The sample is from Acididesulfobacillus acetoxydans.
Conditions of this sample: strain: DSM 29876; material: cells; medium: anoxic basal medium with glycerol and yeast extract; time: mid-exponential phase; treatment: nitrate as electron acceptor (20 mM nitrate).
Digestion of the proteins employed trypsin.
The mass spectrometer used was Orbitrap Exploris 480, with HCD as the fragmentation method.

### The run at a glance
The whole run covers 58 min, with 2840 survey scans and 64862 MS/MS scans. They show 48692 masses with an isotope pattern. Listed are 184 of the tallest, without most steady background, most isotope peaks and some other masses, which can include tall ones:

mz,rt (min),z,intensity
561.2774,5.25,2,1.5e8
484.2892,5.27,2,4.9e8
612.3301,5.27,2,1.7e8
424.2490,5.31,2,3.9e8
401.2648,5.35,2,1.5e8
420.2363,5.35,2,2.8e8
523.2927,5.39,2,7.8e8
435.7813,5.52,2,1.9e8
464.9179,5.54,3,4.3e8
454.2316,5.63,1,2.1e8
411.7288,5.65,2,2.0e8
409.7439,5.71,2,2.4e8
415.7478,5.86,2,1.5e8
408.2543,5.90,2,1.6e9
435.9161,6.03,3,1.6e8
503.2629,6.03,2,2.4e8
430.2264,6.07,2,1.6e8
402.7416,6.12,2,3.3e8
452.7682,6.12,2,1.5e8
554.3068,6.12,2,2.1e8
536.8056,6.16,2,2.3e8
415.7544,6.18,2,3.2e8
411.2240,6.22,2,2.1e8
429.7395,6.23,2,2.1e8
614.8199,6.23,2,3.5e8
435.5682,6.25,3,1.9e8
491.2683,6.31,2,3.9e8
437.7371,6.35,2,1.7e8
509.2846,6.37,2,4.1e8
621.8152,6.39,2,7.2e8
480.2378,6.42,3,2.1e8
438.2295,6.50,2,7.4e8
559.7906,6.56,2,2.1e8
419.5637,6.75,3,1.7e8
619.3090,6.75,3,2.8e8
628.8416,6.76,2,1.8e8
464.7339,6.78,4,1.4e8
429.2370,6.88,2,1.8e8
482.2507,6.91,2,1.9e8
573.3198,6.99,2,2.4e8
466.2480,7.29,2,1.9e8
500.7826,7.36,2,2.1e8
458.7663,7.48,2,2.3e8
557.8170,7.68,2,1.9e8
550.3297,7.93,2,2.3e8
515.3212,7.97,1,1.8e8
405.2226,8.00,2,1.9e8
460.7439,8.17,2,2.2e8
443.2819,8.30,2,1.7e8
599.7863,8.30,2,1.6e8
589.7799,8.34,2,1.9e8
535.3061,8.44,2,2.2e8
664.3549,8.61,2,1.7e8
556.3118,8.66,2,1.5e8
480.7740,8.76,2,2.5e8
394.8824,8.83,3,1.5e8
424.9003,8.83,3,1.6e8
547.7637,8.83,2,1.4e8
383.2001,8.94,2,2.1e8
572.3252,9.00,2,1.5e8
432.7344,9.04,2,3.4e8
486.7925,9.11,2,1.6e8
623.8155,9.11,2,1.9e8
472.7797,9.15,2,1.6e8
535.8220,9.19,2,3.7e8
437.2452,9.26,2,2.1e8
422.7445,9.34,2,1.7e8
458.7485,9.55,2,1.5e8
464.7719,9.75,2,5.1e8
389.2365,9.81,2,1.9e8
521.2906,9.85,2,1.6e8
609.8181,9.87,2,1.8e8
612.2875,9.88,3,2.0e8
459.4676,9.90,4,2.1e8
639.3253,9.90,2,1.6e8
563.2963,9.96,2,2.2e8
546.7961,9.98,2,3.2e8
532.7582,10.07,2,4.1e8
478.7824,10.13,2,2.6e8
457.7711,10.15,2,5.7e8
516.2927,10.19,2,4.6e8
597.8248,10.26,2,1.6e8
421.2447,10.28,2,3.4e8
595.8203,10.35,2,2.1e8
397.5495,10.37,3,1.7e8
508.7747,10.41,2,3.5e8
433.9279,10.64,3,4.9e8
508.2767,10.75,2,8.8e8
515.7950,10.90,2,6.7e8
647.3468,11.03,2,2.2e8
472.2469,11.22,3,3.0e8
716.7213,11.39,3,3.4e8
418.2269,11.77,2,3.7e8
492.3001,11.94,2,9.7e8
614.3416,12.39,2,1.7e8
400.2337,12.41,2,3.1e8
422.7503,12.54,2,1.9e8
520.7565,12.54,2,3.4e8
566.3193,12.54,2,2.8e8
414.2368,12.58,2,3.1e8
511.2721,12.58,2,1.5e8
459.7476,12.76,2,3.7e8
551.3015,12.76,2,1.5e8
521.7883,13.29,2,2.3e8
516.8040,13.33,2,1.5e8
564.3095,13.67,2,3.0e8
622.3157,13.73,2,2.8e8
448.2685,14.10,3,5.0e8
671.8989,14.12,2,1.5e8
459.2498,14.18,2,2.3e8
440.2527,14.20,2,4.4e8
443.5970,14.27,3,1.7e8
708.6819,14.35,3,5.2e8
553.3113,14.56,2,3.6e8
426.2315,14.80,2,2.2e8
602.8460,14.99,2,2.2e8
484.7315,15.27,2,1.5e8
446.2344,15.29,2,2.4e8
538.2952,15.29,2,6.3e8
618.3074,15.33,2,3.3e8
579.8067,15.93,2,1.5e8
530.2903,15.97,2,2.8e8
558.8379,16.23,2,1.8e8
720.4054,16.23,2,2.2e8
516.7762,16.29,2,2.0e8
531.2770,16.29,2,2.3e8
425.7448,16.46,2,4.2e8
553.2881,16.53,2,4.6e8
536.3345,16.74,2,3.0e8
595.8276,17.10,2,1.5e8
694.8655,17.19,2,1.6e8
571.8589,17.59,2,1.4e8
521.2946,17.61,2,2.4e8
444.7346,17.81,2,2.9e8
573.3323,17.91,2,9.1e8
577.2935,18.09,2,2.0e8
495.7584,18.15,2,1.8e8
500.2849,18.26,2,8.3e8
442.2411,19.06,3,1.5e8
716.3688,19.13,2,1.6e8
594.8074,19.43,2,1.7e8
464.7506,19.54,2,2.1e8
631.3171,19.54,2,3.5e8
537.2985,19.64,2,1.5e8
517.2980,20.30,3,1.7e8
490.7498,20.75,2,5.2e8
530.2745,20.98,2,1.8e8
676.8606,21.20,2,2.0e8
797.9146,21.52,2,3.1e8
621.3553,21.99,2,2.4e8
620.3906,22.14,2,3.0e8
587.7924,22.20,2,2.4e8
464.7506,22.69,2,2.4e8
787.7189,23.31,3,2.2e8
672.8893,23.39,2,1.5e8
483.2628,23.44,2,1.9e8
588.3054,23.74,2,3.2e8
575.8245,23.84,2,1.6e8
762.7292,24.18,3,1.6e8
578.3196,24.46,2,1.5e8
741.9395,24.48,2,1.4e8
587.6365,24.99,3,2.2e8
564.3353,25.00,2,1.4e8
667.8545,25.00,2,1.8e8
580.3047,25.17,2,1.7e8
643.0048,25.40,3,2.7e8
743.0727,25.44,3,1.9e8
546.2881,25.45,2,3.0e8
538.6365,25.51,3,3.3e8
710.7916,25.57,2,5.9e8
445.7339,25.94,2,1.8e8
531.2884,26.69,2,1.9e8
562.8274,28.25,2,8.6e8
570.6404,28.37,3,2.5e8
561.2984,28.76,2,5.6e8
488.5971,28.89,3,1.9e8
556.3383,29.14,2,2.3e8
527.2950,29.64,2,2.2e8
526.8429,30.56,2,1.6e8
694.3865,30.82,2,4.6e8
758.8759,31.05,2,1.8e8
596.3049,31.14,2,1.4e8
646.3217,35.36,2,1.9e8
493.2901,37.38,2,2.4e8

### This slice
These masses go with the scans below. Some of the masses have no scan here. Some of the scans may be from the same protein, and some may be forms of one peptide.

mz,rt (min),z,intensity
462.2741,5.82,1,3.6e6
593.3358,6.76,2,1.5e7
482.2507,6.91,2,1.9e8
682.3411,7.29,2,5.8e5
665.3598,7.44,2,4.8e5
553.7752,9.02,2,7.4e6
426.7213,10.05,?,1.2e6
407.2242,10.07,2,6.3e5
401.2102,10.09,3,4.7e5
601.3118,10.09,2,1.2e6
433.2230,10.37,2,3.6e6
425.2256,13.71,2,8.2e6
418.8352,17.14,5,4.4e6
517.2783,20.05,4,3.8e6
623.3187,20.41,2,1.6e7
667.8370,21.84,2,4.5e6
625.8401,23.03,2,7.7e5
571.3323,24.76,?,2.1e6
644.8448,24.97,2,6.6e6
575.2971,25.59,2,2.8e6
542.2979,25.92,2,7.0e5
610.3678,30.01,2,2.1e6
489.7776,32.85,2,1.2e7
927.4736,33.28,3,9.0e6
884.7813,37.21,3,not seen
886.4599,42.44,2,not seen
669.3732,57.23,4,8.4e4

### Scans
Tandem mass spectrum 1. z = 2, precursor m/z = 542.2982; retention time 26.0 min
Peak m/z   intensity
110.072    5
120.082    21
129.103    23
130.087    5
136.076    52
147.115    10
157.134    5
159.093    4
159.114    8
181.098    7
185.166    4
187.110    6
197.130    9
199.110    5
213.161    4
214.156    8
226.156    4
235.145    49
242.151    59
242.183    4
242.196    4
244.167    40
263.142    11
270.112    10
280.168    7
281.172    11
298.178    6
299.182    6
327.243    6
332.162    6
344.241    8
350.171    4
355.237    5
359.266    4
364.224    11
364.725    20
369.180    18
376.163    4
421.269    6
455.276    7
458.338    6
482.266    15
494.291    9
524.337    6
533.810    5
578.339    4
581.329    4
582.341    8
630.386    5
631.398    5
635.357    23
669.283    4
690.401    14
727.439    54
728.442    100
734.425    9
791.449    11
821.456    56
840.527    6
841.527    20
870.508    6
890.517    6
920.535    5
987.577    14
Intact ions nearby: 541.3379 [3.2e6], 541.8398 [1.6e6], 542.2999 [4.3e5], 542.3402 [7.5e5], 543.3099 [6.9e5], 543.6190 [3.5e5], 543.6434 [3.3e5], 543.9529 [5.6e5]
Peak labels: 120.082 = immonium F, 129.103 = y1-18, 130.087 = y1-17, 136.076 = immonium Y, 147.115 = y1, 235.145 = a2, 263.142 = b2, 332.162 = b3-18, 350.171 = b3, 376.163 = int. GGFN, 578.339 = y5, 635.357 = y6, 734.425 = y7, 821.456 = y8, 920.535 = y9
Peptide call: YVSVGGFNIK - 99%
Another precursor seems to contribute: AGILPGDVIVK, 2+, precursor 541.34. Ions: 242.151 = b3, 355.237 = b4, 359.266 = y3, 458.338 = y4, 630.386 = y6, 727.439 = y7, 840.527 = y8

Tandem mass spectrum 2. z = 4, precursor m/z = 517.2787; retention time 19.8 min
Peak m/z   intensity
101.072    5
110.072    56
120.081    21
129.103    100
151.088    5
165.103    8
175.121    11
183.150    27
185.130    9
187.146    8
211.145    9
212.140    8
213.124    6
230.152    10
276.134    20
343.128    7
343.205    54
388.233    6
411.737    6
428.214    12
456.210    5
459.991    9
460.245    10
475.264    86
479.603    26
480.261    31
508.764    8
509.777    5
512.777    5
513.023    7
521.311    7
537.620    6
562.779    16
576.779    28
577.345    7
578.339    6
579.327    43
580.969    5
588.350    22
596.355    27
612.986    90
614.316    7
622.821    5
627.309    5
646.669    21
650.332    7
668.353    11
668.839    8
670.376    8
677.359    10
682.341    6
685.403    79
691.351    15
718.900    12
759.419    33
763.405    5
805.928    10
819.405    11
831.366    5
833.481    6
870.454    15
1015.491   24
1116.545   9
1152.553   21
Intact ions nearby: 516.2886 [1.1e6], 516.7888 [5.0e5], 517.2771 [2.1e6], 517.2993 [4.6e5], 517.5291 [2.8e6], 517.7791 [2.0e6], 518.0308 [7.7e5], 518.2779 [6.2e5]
Peak labels: 110.072 = immonium H, 120.081 = immonium F, 175.121 = y1, 183.150 = int. PI-28, 185.130 = int. IA, 211.145 = int. PI, 212.140 = b2-18, 213.124 = b2-17, 230.152 = b2, 343.205 = y7^2, 388.233 = y4, 411.737 = y8^2, 459.991 = y17^4, 460.245 = y17^4 13C, 475.264 = y5, 512.777 = p-18^4, 513.023 = p-17^4, 537.620 = y15^3, 588.350 = y6, 612.986 = y17^3, 622.821 = b11^2, 646.669 = y18^3, 682.341 = b12-18^2, 685.403 = y7, 691.351 = b12^2, 805.928 = y15^2, 870.454 = y16^2
Peptide call: KTPEGEFRDIAHPISAAAR - 99%

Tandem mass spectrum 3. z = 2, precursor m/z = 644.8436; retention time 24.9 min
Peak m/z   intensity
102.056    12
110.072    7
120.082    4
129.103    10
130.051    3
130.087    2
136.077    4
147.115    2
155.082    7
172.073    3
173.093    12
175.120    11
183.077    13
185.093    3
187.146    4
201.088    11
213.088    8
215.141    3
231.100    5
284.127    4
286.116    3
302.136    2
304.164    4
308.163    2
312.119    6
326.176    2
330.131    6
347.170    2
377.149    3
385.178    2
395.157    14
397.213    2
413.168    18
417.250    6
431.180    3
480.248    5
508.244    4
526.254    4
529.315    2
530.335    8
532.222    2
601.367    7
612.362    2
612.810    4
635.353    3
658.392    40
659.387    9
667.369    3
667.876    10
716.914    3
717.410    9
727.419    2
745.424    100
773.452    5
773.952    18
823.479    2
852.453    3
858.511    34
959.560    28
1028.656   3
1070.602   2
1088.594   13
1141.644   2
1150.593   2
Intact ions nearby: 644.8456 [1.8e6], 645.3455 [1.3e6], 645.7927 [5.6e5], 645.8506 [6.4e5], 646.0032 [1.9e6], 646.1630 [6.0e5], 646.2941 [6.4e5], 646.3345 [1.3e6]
Peak labels: 102.056 = a1, 173.093 = a2, 175.120 = y1, 183.077 = b2-18, 187.146 = int. TL-28, 201.088 = b2, 213.088 = int. ET-18, 215.141 = int. TL, 231.100 = int. ET, 302.136 = a3, 304.164 = y2, 312.119 = b3-18, 330.131 = b3, 413.168 = b4-18, 417.250 = y3, 431.180 = b4, 526.254 = b5-18, 530.335 = y4, 601.367 = y5, 658.392 = y6, 727.419 = y7-18, 745.424 = y7, 858.511 = y8, 959.560 = y9, 1070.602 = y10-18, 1088.594 = y10
Peptide call: EAETLSGALLER - 99%

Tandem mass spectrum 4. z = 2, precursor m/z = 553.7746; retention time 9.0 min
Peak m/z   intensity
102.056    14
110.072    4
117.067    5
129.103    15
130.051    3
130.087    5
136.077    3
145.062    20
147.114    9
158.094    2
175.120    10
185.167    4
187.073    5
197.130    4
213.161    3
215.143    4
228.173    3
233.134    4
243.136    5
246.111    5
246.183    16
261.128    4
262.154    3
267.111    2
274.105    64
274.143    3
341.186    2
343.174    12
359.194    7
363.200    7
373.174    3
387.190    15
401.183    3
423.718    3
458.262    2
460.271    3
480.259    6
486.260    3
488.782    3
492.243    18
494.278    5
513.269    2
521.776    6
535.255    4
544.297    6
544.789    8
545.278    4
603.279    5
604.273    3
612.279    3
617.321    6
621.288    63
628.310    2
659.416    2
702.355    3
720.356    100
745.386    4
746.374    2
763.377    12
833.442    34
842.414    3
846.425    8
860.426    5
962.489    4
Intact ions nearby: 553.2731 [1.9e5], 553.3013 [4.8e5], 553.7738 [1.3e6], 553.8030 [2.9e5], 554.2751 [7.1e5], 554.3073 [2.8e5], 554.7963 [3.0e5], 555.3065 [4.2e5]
Peak labels: 102.056 = immonium E, 117.067 = a2, 145.062 = b2, 158.094 = y1-17, 175.120 = y1, 185.167 = int. IV-28, 187.073 = int. GE, 213.161 = int. IV, 215.143 = int. EI-28, 243.136 = int. EI, 246.111 = a3, 262.154 = y2, 274.105 = b3, 359.194 = a4, 363.200 = y3, 387.190 = b4, 458.262 = a5, 486.260 = b5, 492.243 = y4, 603.279 = y5-18, 621.288 = y5, 720.356 = y6, 833.442 = y7, 962.489 = y8
Peptide call: SGEIVEETSR - 99%
Another precursor seems to contribute: RADPGDYVGR, 2+, precursor 553.28. Ions: 343.174 = b3, 494.278 = y4, 612.279 = b6, 763.377 = y7

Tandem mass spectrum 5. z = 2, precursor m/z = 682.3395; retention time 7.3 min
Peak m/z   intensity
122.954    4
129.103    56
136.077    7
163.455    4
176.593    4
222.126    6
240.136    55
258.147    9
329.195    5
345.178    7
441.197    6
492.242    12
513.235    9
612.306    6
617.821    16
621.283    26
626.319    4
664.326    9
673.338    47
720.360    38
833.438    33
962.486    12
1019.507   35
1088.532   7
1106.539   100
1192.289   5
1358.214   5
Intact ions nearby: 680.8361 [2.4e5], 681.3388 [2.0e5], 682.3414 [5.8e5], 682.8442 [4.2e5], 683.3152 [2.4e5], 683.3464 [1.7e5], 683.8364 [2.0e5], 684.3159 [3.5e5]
Against scan 4, this peptide measures about 257.13 Da heavier. The peaks in common include that scan's y4, y5, y6, y7 and y8.
Peak labels: 240.136 = b2-18, 258.147 = b2, 345.178 = b3, 492.242 = y4, 513.235 = b5-18, 617.821 = y11^2, 621.283 = y5, 626.319 = b6-18, 673.338 = p-18^2, 720.360 = y6, 833.438 = y7, 962.486 = y8, 1019.507 = y9, 1088.532 = y10-18, 1106.539 = y10
Peptide call: EKSGEIVEETSR - 99%

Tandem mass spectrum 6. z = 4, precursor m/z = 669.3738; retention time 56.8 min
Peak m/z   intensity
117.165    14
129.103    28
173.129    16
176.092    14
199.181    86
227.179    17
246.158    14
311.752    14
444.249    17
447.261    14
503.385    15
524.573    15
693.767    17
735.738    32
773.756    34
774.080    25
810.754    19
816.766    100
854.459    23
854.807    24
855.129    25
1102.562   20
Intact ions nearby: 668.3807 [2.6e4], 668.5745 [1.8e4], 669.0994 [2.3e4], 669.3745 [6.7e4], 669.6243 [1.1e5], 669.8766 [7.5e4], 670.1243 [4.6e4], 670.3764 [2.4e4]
Peak labels: no ion series assigned
Peptide call: unassigned

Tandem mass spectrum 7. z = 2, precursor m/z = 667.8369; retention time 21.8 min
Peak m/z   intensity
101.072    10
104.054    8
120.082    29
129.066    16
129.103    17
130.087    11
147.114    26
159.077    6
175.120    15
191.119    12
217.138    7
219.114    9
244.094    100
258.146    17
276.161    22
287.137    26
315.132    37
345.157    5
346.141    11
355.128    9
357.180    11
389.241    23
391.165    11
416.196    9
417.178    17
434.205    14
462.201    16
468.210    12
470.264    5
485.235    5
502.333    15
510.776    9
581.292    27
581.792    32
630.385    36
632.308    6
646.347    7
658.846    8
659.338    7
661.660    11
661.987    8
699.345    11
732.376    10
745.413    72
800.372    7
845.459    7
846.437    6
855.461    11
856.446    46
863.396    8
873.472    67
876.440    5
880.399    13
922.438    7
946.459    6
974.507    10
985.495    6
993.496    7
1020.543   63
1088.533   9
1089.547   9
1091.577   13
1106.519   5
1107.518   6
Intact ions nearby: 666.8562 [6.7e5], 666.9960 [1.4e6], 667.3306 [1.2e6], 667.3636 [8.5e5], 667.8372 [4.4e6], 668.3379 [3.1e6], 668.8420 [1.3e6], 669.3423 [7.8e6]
Peak labels: 101.072 = a2, 120.082 = immonium F, 129.066 = b2, 129.103 = y1-18, 130.087 = y1-17, 147.114 = y1, 191.119 = int. AF-28, 219.114 = int. AF, 244.094 = b3, 258.146 = y2-18, 287.137 = a4, 315.132 = b4, 357.180 = int. DGAL, 389.241 = y3, 391.165 = int. FQD, 434.205 = a5, 462.201 = b5, 510.776 = y9^2, 630.385 = y6, 745.413 = y7, 855.461 = y8-18, 856.446 = y8-17, 873.472 = y8, 1020.543 = y9, 1091.577 = y10
Peptide call: AGDAFQDGALIEK - 99%

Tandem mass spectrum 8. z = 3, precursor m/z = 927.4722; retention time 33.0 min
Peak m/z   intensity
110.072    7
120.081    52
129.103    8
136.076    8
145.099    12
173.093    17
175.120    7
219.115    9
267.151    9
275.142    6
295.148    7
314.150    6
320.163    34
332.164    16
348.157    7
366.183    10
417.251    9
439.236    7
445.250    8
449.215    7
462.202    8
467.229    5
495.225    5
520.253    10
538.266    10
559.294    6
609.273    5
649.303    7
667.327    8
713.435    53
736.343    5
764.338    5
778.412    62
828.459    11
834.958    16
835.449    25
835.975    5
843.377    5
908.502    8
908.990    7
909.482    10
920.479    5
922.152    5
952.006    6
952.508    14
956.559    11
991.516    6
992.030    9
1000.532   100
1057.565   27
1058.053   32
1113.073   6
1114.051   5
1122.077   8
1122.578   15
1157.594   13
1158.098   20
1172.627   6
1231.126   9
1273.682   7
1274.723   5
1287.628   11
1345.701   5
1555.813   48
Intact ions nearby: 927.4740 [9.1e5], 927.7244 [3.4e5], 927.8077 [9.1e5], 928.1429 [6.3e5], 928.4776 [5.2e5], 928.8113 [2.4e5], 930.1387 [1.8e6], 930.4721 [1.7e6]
Peak labels: 120.081 = immonium F, 145.099 = a2, 173.093 = b2, 175.120 = y1, 219.115 = int. AF, 267.151 = int. FF-28, 295.148 = int. FF, 314.150 = int. PSF-18, 320.163 = b3, 332.164 = int. PSF, 348.157 = int. FAE, 366.183 = int. AFF, 439.236 = a4, 445.250 = int. PSFL, 462.202 = int. FAEN, 467.229 = b4, 495.225 = int. FFAE, 520.253 = b5-18, 538.266 = b5, 649.303 = b6-18, 713.435 = y6, 764.338 = b7-17, 778.412 = y14^2, 828.459 = y7, 834.958 = y15^2, 952.006 = y17^2, 956.559 = y8, 991.516 = y18-18^2, 992.030 = y18-17^2, 1000.532 = y18^2, 1057.565 = y19^2, 1113.073 = y20-18^2, 1122.077 = y20^2, 1122.578 = y20^2 13C, 1157.594 = y21^2, 1158.098 = y21^2 13C, 1172.627 = y10, 1231.126 = y22^2, 1273.682 = y11, 1555.813 = y14
Peptide call: TAFFAENPSFLPNATTDKDPTLNLR - 99%

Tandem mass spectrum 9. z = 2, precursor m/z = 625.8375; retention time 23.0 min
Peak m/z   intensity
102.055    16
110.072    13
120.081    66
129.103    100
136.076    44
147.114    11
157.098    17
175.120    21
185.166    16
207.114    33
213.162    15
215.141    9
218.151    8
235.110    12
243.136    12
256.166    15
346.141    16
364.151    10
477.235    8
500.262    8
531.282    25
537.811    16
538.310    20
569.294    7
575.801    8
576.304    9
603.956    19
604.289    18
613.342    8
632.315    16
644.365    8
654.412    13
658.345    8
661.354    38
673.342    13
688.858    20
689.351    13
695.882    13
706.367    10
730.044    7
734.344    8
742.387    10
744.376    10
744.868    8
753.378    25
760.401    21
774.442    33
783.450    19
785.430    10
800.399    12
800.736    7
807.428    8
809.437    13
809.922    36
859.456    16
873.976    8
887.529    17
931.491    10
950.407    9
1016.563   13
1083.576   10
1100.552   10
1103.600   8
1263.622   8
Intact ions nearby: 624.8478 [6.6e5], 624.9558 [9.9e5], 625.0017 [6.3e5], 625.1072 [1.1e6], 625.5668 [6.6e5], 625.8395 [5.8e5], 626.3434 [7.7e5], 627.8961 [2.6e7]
Peak labels: 102.055 = immonium E, 120.081 = immonium F, 129.103 = y1-18, 147.114 = y1, 207.114 = a2, 218.151 = y2, 235.110 = b2, 346.141 = b3-18, 364.151 = b3, 477.235 = b4, 661.354 = y6, 774.442 = y7, 887.529 = y8, 1016.563 = y9, 1103.600 = y10
Peptide call: FSELITQVDAK - 99%
Another precursor seems to contribute: GVVLELYNDKELSHTR, 3+, precursor 625.00. Ions: 157.098 = b2, 175.120 = y1, 256.166 = b3, 500.262 = y4, 613.342 = y5, 742.387 = y6

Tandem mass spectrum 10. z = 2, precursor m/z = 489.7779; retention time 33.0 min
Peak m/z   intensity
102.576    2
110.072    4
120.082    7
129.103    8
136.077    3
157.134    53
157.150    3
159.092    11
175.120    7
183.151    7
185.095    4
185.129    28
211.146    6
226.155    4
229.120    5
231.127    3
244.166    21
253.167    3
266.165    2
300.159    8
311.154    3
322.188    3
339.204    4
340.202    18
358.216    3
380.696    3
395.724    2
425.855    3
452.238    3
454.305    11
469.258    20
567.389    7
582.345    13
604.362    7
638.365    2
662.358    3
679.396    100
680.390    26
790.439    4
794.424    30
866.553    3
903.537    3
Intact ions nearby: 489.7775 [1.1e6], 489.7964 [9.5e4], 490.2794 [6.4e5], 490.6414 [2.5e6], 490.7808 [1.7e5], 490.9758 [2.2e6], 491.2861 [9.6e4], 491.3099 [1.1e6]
Peak labels: 120.082 = immonium F, 157.134 = a2, 175.120 = y1, 183.151 = int. PL-28, 185.129 = b2, 211.146 = int. PL, 229.120 = int. LD, 300.159 = b3, 322.188 = y2, 340.202 = y5^2, 358.216 = int. PLF, 469.258 = y3, 582.345 = y4, 679.396 = y5, 794.424 = y6
Peptide call: ALDPLFFR - 99%
Another precursor seems to contribute: KHPGIAWLLPIPK, 3+, precursor 490.64. Ions: 244.166 = y2, 454.305 = y4, 567.389 = y5, 604.362 = b6, 790.439 = b7, 866.553 = y7

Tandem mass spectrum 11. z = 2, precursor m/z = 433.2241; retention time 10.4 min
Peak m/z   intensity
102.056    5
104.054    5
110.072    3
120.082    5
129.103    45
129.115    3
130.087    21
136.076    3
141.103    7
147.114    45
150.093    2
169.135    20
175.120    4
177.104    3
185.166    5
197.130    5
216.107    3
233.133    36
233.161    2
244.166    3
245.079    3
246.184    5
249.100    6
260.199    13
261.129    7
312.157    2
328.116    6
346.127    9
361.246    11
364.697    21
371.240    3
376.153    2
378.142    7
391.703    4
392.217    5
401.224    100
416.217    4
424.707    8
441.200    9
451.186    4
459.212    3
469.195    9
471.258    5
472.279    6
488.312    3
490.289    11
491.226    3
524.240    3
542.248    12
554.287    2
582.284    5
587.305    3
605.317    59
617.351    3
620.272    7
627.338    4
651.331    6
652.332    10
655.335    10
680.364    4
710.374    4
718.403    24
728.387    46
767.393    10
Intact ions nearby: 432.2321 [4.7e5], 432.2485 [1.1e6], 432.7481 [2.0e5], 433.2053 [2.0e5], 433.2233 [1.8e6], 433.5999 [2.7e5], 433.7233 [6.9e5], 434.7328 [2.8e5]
Peak labels: 102.056 = immonium E, 104.054 = immonium M, 129.103 = y1-18, 130.087 = y1-17, 147.114 = y1, 197.130 = b2-64, 233.133 = a2, 260.199 = y2, 261.129 = b2, 312.157 = b3-64, 328.116 = int. DET-18, 346.127 = int. DET, 361.246 = y3, 376.153 = b3, 401.224 = p-64^2, 424.707 = p-17^2, 441.200 = b4-64, 459.212 = int. LDET, 472.279 = y4-18, 490.289 = y4, 542.248 = b5-64, 587.305 = y5-18, 605.317 = y5, 655.335 = b6-64, 718.403 = y6
Peptide call: M[Oxidation]LDETLK - 99%

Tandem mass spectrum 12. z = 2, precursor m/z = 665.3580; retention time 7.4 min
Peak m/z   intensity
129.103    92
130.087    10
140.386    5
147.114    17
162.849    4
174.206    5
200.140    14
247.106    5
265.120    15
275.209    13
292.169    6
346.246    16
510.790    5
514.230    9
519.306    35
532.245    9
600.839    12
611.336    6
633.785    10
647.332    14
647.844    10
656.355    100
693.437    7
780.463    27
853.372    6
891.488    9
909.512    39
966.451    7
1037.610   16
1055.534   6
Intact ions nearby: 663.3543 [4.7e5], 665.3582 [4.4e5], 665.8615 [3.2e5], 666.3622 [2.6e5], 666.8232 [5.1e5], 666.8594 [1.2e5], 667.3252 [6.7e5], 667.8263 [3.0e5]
Peak labels: 129.103 = y1-18, 130.087 = y1-17, 147.114 = y1, 200.140 = int. AK, 265.120 = a2, 275.209 = y2, 292.169 = int. YK, 346.246 = y3, 510.790 = y9-17^2, 519.306 = y9^2, 532.245 = b4-18, 600.839 = y10^2, 656.355 = p-18^2, 693.437 = y6, 780.463 = y7, 853.372 = b7-18, 891.488 = y8-18, 909.512 = y8, 966.451 = b8-18, 1037.610 = y9
Peptide call: EYKESYAIAKK - 99%

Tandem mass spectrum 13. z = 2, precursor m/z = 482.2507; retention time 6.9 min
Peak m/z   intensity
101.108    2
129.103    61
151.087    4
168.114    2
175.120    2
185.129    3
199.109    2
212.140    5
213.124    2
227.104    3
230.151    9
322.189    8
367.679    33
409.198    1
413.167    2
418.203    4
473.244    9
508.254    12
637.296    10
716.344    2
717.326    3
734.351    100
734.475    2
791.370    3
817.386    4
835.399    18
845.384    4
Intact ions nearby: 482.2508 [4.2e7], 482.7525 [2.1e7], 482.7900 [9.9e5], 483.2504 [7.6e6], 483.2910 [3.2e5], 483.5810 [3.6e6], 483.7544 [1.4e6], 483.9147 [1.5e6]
Peak labels: 101.108 = a1, 175.120 = y1, 199.109 = int. TP, 212.140 = b2-18, 213.124 = b2-17, 227.104 = int. PE, 230.151 = b2, 322.189 = y2, 367.679 = y6^2, 409.198 = y7-18^2, 413.167 = int. PEGE, 418.203 = y7^2, 473.244 = p-18^2, 508.254 = y4, 637.296 = y5, 716.344 = y6-18, 717.326 = y6-17, 734.351 = y6, 817.386 = y7-18, 835.399 = y7
Peptide call: KTPEGEFR - 99%

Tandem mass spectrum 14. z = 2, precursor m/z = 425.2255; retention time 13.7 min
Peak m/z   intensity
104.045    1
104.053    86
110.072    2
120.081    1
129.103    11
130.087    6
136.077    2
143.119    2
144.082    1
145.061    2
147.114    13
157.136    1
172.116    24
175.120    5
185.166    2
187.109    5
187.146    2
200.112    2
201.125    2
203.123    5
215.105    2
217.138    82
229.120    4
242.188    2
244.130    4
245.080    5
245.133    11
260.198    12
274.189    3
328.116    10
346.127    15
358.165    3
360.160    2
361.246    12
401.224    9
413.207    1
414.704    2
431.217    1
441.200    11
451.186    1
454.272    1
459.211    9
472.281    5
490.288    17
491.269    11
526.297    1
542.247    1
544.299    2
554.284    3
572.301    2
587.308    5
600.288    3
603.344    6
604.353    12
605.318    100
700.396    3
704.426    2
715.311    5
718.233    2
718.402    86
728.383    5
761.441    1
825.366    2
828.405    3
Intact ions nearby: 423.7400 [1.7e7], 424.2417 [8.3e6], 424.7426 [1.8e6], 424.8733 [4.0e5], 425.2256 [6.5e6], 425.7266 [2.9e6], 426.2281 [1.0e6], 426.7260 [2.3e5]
Compared with scan 11, the neutral mass is about 16.00 Da lighter. Shared peaks include that scan's y1, y2, y3, y4, y5 and y6. Shifted by that mass: that scan's b2 to 245.133, b3 to 360.160.
Peak labels: 104.053 = immonium M, 129.103 = y1-18, 130.087 = y1-17, 147.114 = y1, 201.125 = int. LD-28, 217.138 = a2, 229.120 = int. LD, 242.188 = y2-18, 245.080 = int. DE, 245.133 = b2, 260.198 = y2, 328.116 = int. DET-18, 346.127 = int. DET, 358.165 = int. LDE, 360.160 = b3, 361.246 = y3, 459.211 = int. LDET, 472.281 = y4-18, 490.288 = y4, 587.308 = y5-18, 605.318 = y5, 700.396 = y6-18, 718.402 = y6
Peptide call: MLDETLK - 99%

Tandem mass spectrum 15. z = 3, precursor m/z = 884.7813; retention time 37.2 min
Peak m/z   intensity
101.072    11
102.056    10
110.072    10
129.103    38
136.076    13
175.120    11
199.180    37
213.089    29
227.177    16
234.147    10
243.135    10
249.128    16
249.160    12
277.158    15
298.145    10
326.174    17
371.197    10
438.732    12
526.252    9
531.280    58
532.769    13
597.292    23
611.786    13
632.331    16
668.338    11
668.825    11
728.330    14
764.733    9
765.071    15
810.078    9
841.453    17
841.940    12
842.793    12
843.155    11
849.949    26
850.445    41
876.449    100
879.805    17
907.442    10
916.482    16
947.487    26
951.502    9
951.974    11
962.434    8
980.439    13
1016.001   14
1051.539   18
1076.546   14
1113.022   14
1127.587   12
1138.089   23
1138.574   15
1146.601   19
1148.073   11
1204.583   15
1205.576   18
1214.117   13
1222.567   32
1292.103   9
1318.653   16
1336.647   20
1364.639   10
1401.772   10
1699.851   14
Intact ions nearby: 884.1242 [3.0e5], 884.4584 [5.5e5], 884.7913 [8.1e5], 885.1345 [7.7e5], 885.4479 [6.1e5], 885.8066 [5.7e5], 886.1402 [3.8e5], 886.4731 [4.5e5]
Peak labels: 101.072 = immonium Q, 102.056 = immonium E, 129.103 = y1-18, 136.076 = immonium Y, 234.147 = y2, 249.160 = a2, 277.158 = b2, 371.197 = int. LEQ, 438.732 = y8^2, 531.280 = y5, 632.331 = y6, 876.449 = y8, 947.487 = y9, 962.434 = b10-18, 980.439 = b10, 1204.583 = y11, 1205.576 = y11 13C, 1222.567 = b12
Peptide call: YLAQSGSDTGLEILEQAPFTPAESK - 90%

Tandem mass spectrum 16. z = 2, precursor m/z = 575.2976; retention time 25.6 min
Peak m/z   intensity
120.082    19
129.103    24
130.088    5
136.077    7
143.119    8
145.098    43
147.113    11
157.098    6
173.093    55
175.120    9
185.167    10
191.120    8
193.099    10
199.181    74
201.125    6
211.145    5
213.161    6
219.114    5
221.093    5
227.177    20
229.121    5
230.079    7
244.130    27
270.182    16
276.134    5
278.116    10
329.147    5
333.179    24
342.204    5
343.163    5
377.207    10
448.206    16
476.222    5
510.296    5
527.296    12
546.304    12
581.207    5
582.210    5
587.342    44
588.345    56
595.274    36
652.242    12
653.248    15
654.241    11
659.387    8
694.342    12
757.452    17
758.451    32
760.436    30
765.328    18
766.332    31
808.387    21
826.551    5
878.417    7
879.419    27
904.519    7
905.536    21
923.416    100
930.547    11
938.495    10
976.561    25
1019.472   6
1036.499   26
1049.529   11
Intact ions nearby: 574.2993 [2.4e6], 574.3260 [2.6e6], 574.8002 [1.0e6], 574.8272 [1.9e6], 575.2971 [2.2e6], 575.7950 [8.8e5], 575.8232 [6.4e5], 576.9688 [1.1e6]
Peak labels: 120.082 = immonium F, 129.103 = y1-18, 130.088 = y1-17, 147.113 = y1, 199.181 = a2, 227.177 = b2, 329.147 = int. DNV, 333.179 = y3, 342.204 = b3, 343.163 = int. LDN, 448.206 = y4, 595.274 = y5, 694.342 = y6, 808.387 = y7, 923.416 = y8, 1019.472 = y9-17, 1036.499 = y9
Peptide call: LLDNVFDGEK - 99%
Another precursor seems to contribute: TAAFGIPITEK, 2+, precursor 574.32. Ions: 173.093 = b2, 244.130 = b3, 377.207 = y3, 587.342 = y5, 757.452 = y7, 904.519 = y8

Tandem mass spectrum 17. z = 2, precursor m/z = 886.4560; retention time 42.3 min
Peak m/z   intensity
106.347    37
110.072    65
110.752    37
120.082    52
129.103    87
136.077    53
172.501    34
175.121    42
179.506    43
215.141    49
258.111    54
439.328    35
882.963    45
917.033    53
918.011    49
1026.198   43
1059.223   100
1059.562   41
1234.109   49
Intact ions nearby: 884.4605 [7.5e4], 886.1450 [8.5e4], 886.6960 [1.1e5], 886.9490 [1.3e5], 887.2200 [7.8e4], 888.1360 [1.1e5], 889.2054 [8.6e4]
Peak labels: no ion series assigned
Peptide call: unknown

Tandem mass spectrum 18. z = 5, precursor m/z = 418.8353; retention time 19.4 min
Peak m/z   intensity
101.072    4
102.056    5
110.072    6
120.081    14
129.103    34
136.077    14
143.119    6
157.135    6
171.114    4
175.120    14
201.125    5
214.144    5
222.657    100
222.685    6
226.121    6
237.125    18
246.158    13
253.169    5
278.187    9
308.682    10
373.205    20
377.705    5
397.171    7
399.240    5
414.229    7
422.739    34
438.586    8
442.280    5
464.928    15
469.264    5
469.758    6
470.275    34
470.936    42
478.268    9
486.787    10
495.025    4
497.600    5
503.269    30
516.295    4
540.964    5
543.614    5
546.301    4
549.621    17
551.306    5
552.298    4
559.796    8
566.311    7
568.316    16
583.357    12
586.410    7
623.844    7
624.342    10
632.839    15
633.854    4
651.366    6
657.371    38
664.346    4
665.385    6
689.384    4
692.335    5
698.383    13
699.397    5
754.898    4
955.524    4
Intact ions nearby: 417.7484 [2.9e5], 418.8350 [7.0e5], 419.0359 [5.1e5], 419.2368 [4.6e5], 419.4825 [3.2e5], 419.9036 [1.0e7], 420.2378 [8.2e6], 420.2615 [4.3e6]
Peak labels: 101.072 = a1, 102.056 = immonium E, 136.077 = immonium Y, 175.120 = y1, 246.158 = y2, 414.229 = b7^2, 464.928 = y12^3, 469.264 = b8-18^2, 469.758 = b8-17^2, 478.268 = b8^2, 559.796 = y10-17^2, 568.316 = y10^2, 623.844 = y11-17^2, 624.342 = y11-17^2 13C, 664.346 = b12^2, 698.383 = b6, 955.524 = b8
Peptide call: QTQRALEKGSVERVYVAR - 90%

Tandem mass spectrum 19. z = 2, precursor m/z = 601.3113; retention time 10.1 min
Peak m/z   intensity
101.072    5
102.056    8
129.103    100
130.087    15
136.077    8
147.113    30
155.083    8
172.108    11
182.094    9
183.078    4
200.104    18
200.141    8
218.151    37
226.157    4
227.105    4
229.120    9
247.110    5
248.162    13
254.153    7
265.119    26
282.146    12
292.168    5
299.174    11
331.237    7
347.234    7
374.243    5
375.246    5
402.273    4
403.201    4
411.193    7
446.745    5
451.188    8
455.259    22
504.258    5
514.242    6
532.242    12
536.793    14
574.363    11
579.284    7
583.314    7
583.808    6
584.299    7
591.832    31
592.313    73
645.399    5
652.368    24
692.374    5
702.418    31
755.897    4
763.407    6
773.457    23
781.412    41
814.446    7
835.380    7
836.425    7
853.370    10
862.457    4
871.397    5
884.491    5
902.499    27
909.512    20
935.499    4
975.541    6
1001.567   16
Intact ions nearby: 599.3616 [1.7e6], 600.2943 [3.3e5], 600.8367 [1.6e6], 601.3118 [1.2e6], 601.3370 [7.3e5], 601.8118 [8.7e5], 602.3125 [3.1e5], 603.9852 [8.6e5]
Against scan 12, the neutral mass is about 128.09 Da lighter. Recurring here: scan 12's y1. Moved by the same mass, divided by the ion's charge: scan 12's y3 to 218.151 (y2 here), y7 to 652.368 (y6 here), y8 to 781.412 (y7 here), y9 to 909.512 (y8 here), y9^2 to 455.259 (y8^2 here).
Peak labels: 102.056 = a1, 129.103 = y1-18, 130.087 = y1-17, 136.077 = immonium Y, 147.113 = y1, 200.141 = y2-18, 218.151 = y2, 265.119 = a2, 292.168 = int. YK, 331.237 = y3, 402.273 = y4, 403.201 = b3-18, 446.745 = y8-17^2, 451.188 = int. ESYA, 455.259 = y8^2, 532.242 = b4-18, 536.793 = y9^2, 592.313 = p-18^2, 652.368 = y6, 763.407 = y7-18, 781.412 = y7, 853.370 = b7-18, 871.397 = b7, 909.512 = y8
Peptide call: EYKESYAIAK - 99%

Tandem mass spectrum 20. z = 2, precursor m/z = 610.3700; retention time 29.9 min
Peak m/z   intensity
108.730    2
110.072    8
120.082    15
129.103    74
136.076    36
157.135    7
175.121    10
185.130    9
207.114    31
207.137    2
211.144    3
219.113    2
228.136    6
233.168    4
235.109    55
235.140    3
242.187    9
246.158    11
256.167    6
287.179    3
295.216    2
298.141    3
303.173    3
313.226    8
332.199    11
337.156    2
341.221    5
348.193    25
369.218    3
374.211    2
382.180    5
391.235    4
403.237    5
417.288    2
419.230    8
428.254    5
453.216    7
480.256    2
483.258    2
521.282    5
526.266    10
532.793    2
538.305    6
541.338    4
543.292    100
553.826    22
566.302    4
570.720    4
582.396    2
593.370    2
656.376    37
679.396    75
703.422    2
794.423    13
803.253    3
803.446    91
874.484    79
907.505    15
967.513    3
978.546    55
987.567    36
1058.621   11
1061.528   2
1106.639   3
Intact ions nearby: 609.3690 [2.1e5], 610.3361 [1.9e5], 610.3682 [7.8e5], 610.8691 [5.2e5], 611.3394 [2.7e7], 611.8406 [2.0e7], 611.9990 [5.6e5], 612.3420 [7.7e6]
Against scan 10, the neutral mass is about 241.18 Da heavier. Shared peaks include scan 10's y1, y5 and y6. Shifted by that mass: that scan's b3 to 541.338 (b5 here).
Peak labels: 120.082 = immonium F, 175.121 = y1, 242.187 = b2, 295.216 = b3-18, 313.226 = b3, 428.254 = int. KALD, 541.338 = b5, 553.826 = y9^2, 679.396 = y5, 794.423 = y6, 907.505 = y7, 978.546 = y8, 1106.639 = y9
Peptide call: IKALDPLFFR - 99%
Another precursor seems to contribute: YALAFIPAEAR, 2+, precursor 611.34. Ions: 235.109 = b2, 246.158 = y2, 348.193 = b3, 419.230 = b4, 543.292 = y5, 566.302 = b5, 656.376 = y6, 803.446 = y7, 874.484 = y8, 987.567 = y9

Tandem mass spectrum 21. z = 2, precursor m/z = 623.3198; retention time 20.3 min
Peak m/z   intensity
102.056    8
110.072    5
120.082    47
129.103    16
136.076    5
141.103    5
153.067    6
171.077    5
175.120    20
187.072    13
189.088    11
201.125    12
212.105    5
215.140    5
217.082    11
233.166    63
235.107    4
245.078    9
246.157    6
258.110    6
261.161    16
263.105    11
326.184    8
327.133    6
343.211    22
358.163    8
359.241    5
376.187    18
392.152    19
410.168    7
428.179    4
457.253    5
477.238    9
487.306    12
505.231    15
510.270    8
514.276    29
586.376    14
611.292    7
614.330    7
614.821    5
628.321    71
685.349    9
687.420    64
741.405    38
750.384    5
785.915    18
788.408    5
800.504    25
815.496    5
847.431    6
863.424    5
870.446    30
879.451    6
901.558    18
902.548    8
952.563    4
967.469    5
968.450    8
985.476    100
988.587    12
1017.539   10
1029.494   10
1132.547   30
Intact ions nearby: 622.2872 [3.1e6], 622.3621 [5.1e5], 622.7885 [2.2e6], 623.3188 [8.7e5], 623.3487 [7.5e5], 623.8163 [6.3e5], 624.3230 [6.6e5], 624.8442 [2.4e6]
Peak labels: 102.056 = immonium E, 120.082 = immonium F, 175.120 = y1, 212.105 = int. NP, 217.082 = int. DE-28, 233.166 = a2, 235.107 = int. FD-28, 245.078 = int. DE, 246.157 = y2, 261.161 = b2, 263.105 = int. FD, 326.184 = y3-17, 343.211 = y3, 358.163 = int. DEL, 376.187 = b3, 457.253 = y4, 477.238 = a4, 505.231 = b4, 514.276 = y5, 611.292 = y6-17, 628.321 = y6, 741.405 = y7, 870.446 = y8, 967.469 = y9-18, 968.450 = y9-17, 985.476 = y9, 1132.547 = y10
Peptide call: IFDELNGNPAR - 99%
Another precursor seems to contribute: EGASTITVQLAR, 2+, precursor 623.35. Ions: 187.072 = b2, 258.110 = b3, 359.241 = y3, 687.420 = y6, 800.504 = y7, 988.587 = y9

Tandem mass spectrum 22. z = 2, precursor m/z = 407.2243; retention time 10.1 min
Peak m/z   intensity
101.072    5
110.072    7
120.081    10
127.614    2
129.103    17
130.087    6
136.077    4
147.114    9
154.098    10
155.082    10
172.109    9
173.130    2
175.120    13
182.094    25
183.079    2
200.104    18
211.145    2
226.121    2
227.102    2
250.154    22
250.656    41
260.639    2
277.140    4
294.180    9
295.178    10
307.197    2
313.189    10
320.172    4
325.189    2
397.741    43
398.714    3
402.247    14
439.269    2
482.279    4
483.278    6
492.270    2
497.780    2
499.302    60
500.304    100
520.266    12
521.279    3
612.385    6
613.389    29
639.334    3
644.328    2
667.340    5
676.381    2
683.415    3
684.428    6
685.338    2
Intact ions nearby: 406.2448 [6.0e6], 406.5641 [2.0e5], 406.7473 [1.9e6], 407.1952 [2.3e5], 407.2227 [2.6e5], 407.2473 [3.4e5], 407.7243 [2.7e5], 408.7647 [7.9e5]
Peak labels: no ion series assigned
Peptide call: no reliable match
Seems to contain ions of: QALPGAVR, 2+, precursor 406.24. Ions: 175.120 = y1, 200.104 = b2, 313.189 = b3, 402.247 = y4, 499.302 = y5, 612.385 = y6, 683.415 = y7

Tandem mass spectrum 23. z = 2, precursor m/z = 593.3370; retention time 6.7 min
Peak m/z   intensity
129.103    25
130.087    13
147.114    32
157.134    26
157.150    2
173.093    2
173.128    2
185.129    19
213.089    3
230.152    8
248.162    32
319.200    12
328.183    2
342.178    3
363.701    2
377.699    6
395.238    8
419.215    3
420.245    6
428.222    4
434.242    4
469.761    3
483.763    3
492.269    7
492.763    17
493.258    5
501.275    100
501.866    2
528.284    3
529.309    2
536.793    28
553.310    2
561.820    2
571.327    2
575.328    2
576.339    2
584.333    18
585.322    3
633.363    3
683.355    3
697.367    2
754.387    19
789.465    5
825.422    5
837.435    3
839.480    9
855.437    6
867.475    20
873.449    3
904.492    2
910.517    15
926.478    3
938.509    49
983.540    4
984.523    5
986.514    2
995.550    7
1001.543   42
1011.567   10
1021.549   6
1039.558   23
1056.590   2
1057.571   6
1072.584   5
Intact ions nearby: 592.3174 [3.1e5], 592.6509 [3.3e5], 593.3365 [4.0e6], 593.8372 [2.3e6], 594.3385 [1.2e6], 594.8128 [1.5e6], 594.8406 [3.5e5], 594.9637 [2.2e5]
Peak labels: 129.103 = y1-18, 130.087 = y1-17, 147.114 = y1, 157.134 = a2, 173.093 = int. AT, 185.129 = b2, 213.089 = int. PD, 230.152 = y2-18, 248.162 = y2, 319.200 = y3, 377.699 = b8^2, 395.238 = y8^2, 434.242 = b9^2, 469.761 = b10^2, 492.269 = y10-18^2, 492.763 = y10-17^2, 501.275 = y10^2, 528.284 = y11-17^2, 536.793 = y11^2, 553.310 = b5, 576.339 = y6, 584.333 = p-18^2, 633.363 = y7, 697.367 = b7, 754.387 = b8, 789.465 = y8, 839.480 = a9, 867.475 = b9, 904.492 = y9, 910.517 = a10, 938.509 = b10, 983.540 = y10-18, 984.523 = y10-17, 1001.543 = y10, 1011.567 = a11, 1021.549 = b11-18, 1039.558 = b11, 1072.584 = y11
Peptide call: LAPDRGSGLATK - 99%

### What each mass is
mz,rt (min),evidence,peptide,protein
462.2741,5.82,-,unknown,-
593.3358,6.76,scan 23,LAPDRGSGLATK,"CRISPR-associated protein, Cmr3 (A0A8S0Y4A1)"
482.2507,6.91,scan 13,KTPEGEFR,spoVG
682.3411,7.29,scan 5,EKSGEIVEETSR,"4Fe-4S ferredoxin-type, iron-sulphur binding domain protein (A0A8S0X1U4)"
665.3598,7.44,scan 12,EYKESYAIAKK,PRD domain protein (A0A8S0VXS4)
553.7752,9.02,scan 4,SGEIVEETSR,"4Fe-4S ferredoxin-type, iron-sulphur binding domain protein (A0A8S0X1U4)"
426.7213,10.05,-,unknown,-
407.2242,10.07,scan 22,unknown,-
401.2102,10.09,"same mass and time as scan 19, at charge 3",EYKESYAIAK,PRD domain protein (A0A8S0VXS4)
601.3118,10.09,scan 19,EYKESYAIAK,PRD domain protein (A0A8S0VXS4)
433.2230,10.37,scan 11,M[Oxidation]LDETLK,50S ribosomal protein L30e-like (A0A8S0Y1Z5)
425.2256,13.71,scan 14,MLDETLK,50S ribosomal protein L30e-like (A0A8S0Y1Z5)
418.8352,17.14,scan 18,QTQRALEKGSVERVYVAR,50S ribosomal protein L30e-like (A0A8S0Y1Z5)
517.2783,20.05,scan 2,KTPEGEFRDIAHPISAAAR,spoVG
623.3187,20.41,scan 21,IFDELNGNPAR,"4Fe-4S ferredoxin-type, iron-sulphur binding domain protein (A0A8S0X1U4)"
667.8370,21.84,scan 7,AGDAFQDGALIEK,PRD domain protein (A0A8S0VXS4)
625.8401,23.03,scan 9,FSELITQVDAK,PRD domain protein (A0A8S0VXS4)
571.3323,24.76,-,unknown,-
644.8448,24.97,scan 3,EAETLSGALLER,"CRISPR-associated protein, Cmr3 (A0A8S0Y4A1)"
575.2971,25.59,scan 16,LLDNVFDGEK,"4Fe-4S ferredoxin-type, iron-sulphur binding domain protein (A0A8S0X1U4)"
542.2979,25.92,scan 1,YVSVGGFNIK,"CRISPR-associated protein, Cmr3 (A0A8S0Y4A1)"
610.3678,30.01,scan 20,IKALDPLFFR,"CRISPR-associated protein, Cmr3 (A0A8S0Y4A1)"
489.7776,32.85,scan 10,ALDPLFFR,"CRISPR-associated protein, Cmr3 (A0A8S0Y4A1)"
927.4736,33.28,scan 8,TAFFAENPSFLPNATTDKDPTLNLR,"CRISPR-associated protein, Cmr3 (A0A8S0Y4A1)"
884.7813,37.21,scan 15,YLAQSGSDTGLEILEQAPFTPAESK,"4Fe-4S ferredoxin-type, iron-sulphur binding domain protein (A0A8S0X1U4)"
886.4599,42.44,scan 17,unknown,-
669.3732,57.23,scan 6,unknown,-

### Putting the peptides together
- Scans 1, 3, 8, 10, 20 and 23: 6 peptides of CRISPR-associated protein, Cmr3 (DEACI_0432, A0A8S0Y4A1). These scans cover residues 5-14, 44-68, 127-138, 191-202 and 294-303 of its 361 residues.
- Scans 2 and 13: 2 peptides of Putative septation protein SpoVG (spoVG, A0A8S0X393). These scans cover residues 51-69 of its 84 residues.
- Scans 4, 5, 15, 16 and 21: 5 peptides of 4Fe-4S ferredoxin-type, iron-sulphur binding domain protein (DEACI_4124, A0A8S0X1U4). These scans cover residues 74-85, 104-113, 166-190 and 194-204 of its 343 residues.
- Scans 7, 9, 12 and 19: 4 peptides of PRD domain protein (DEACI_2005, A0A8S0VXS4). These scans cover residues 40-52, 64-74 and 237-247 of its 285 residues.
- Scans 11, 14 and 18: 2 peptides of 50S ribosomal protein L30e-like (DEACI_0787, A0A8S0Y1Z5). These scans cover residues 1-7 and 18-35 of its 85 residues.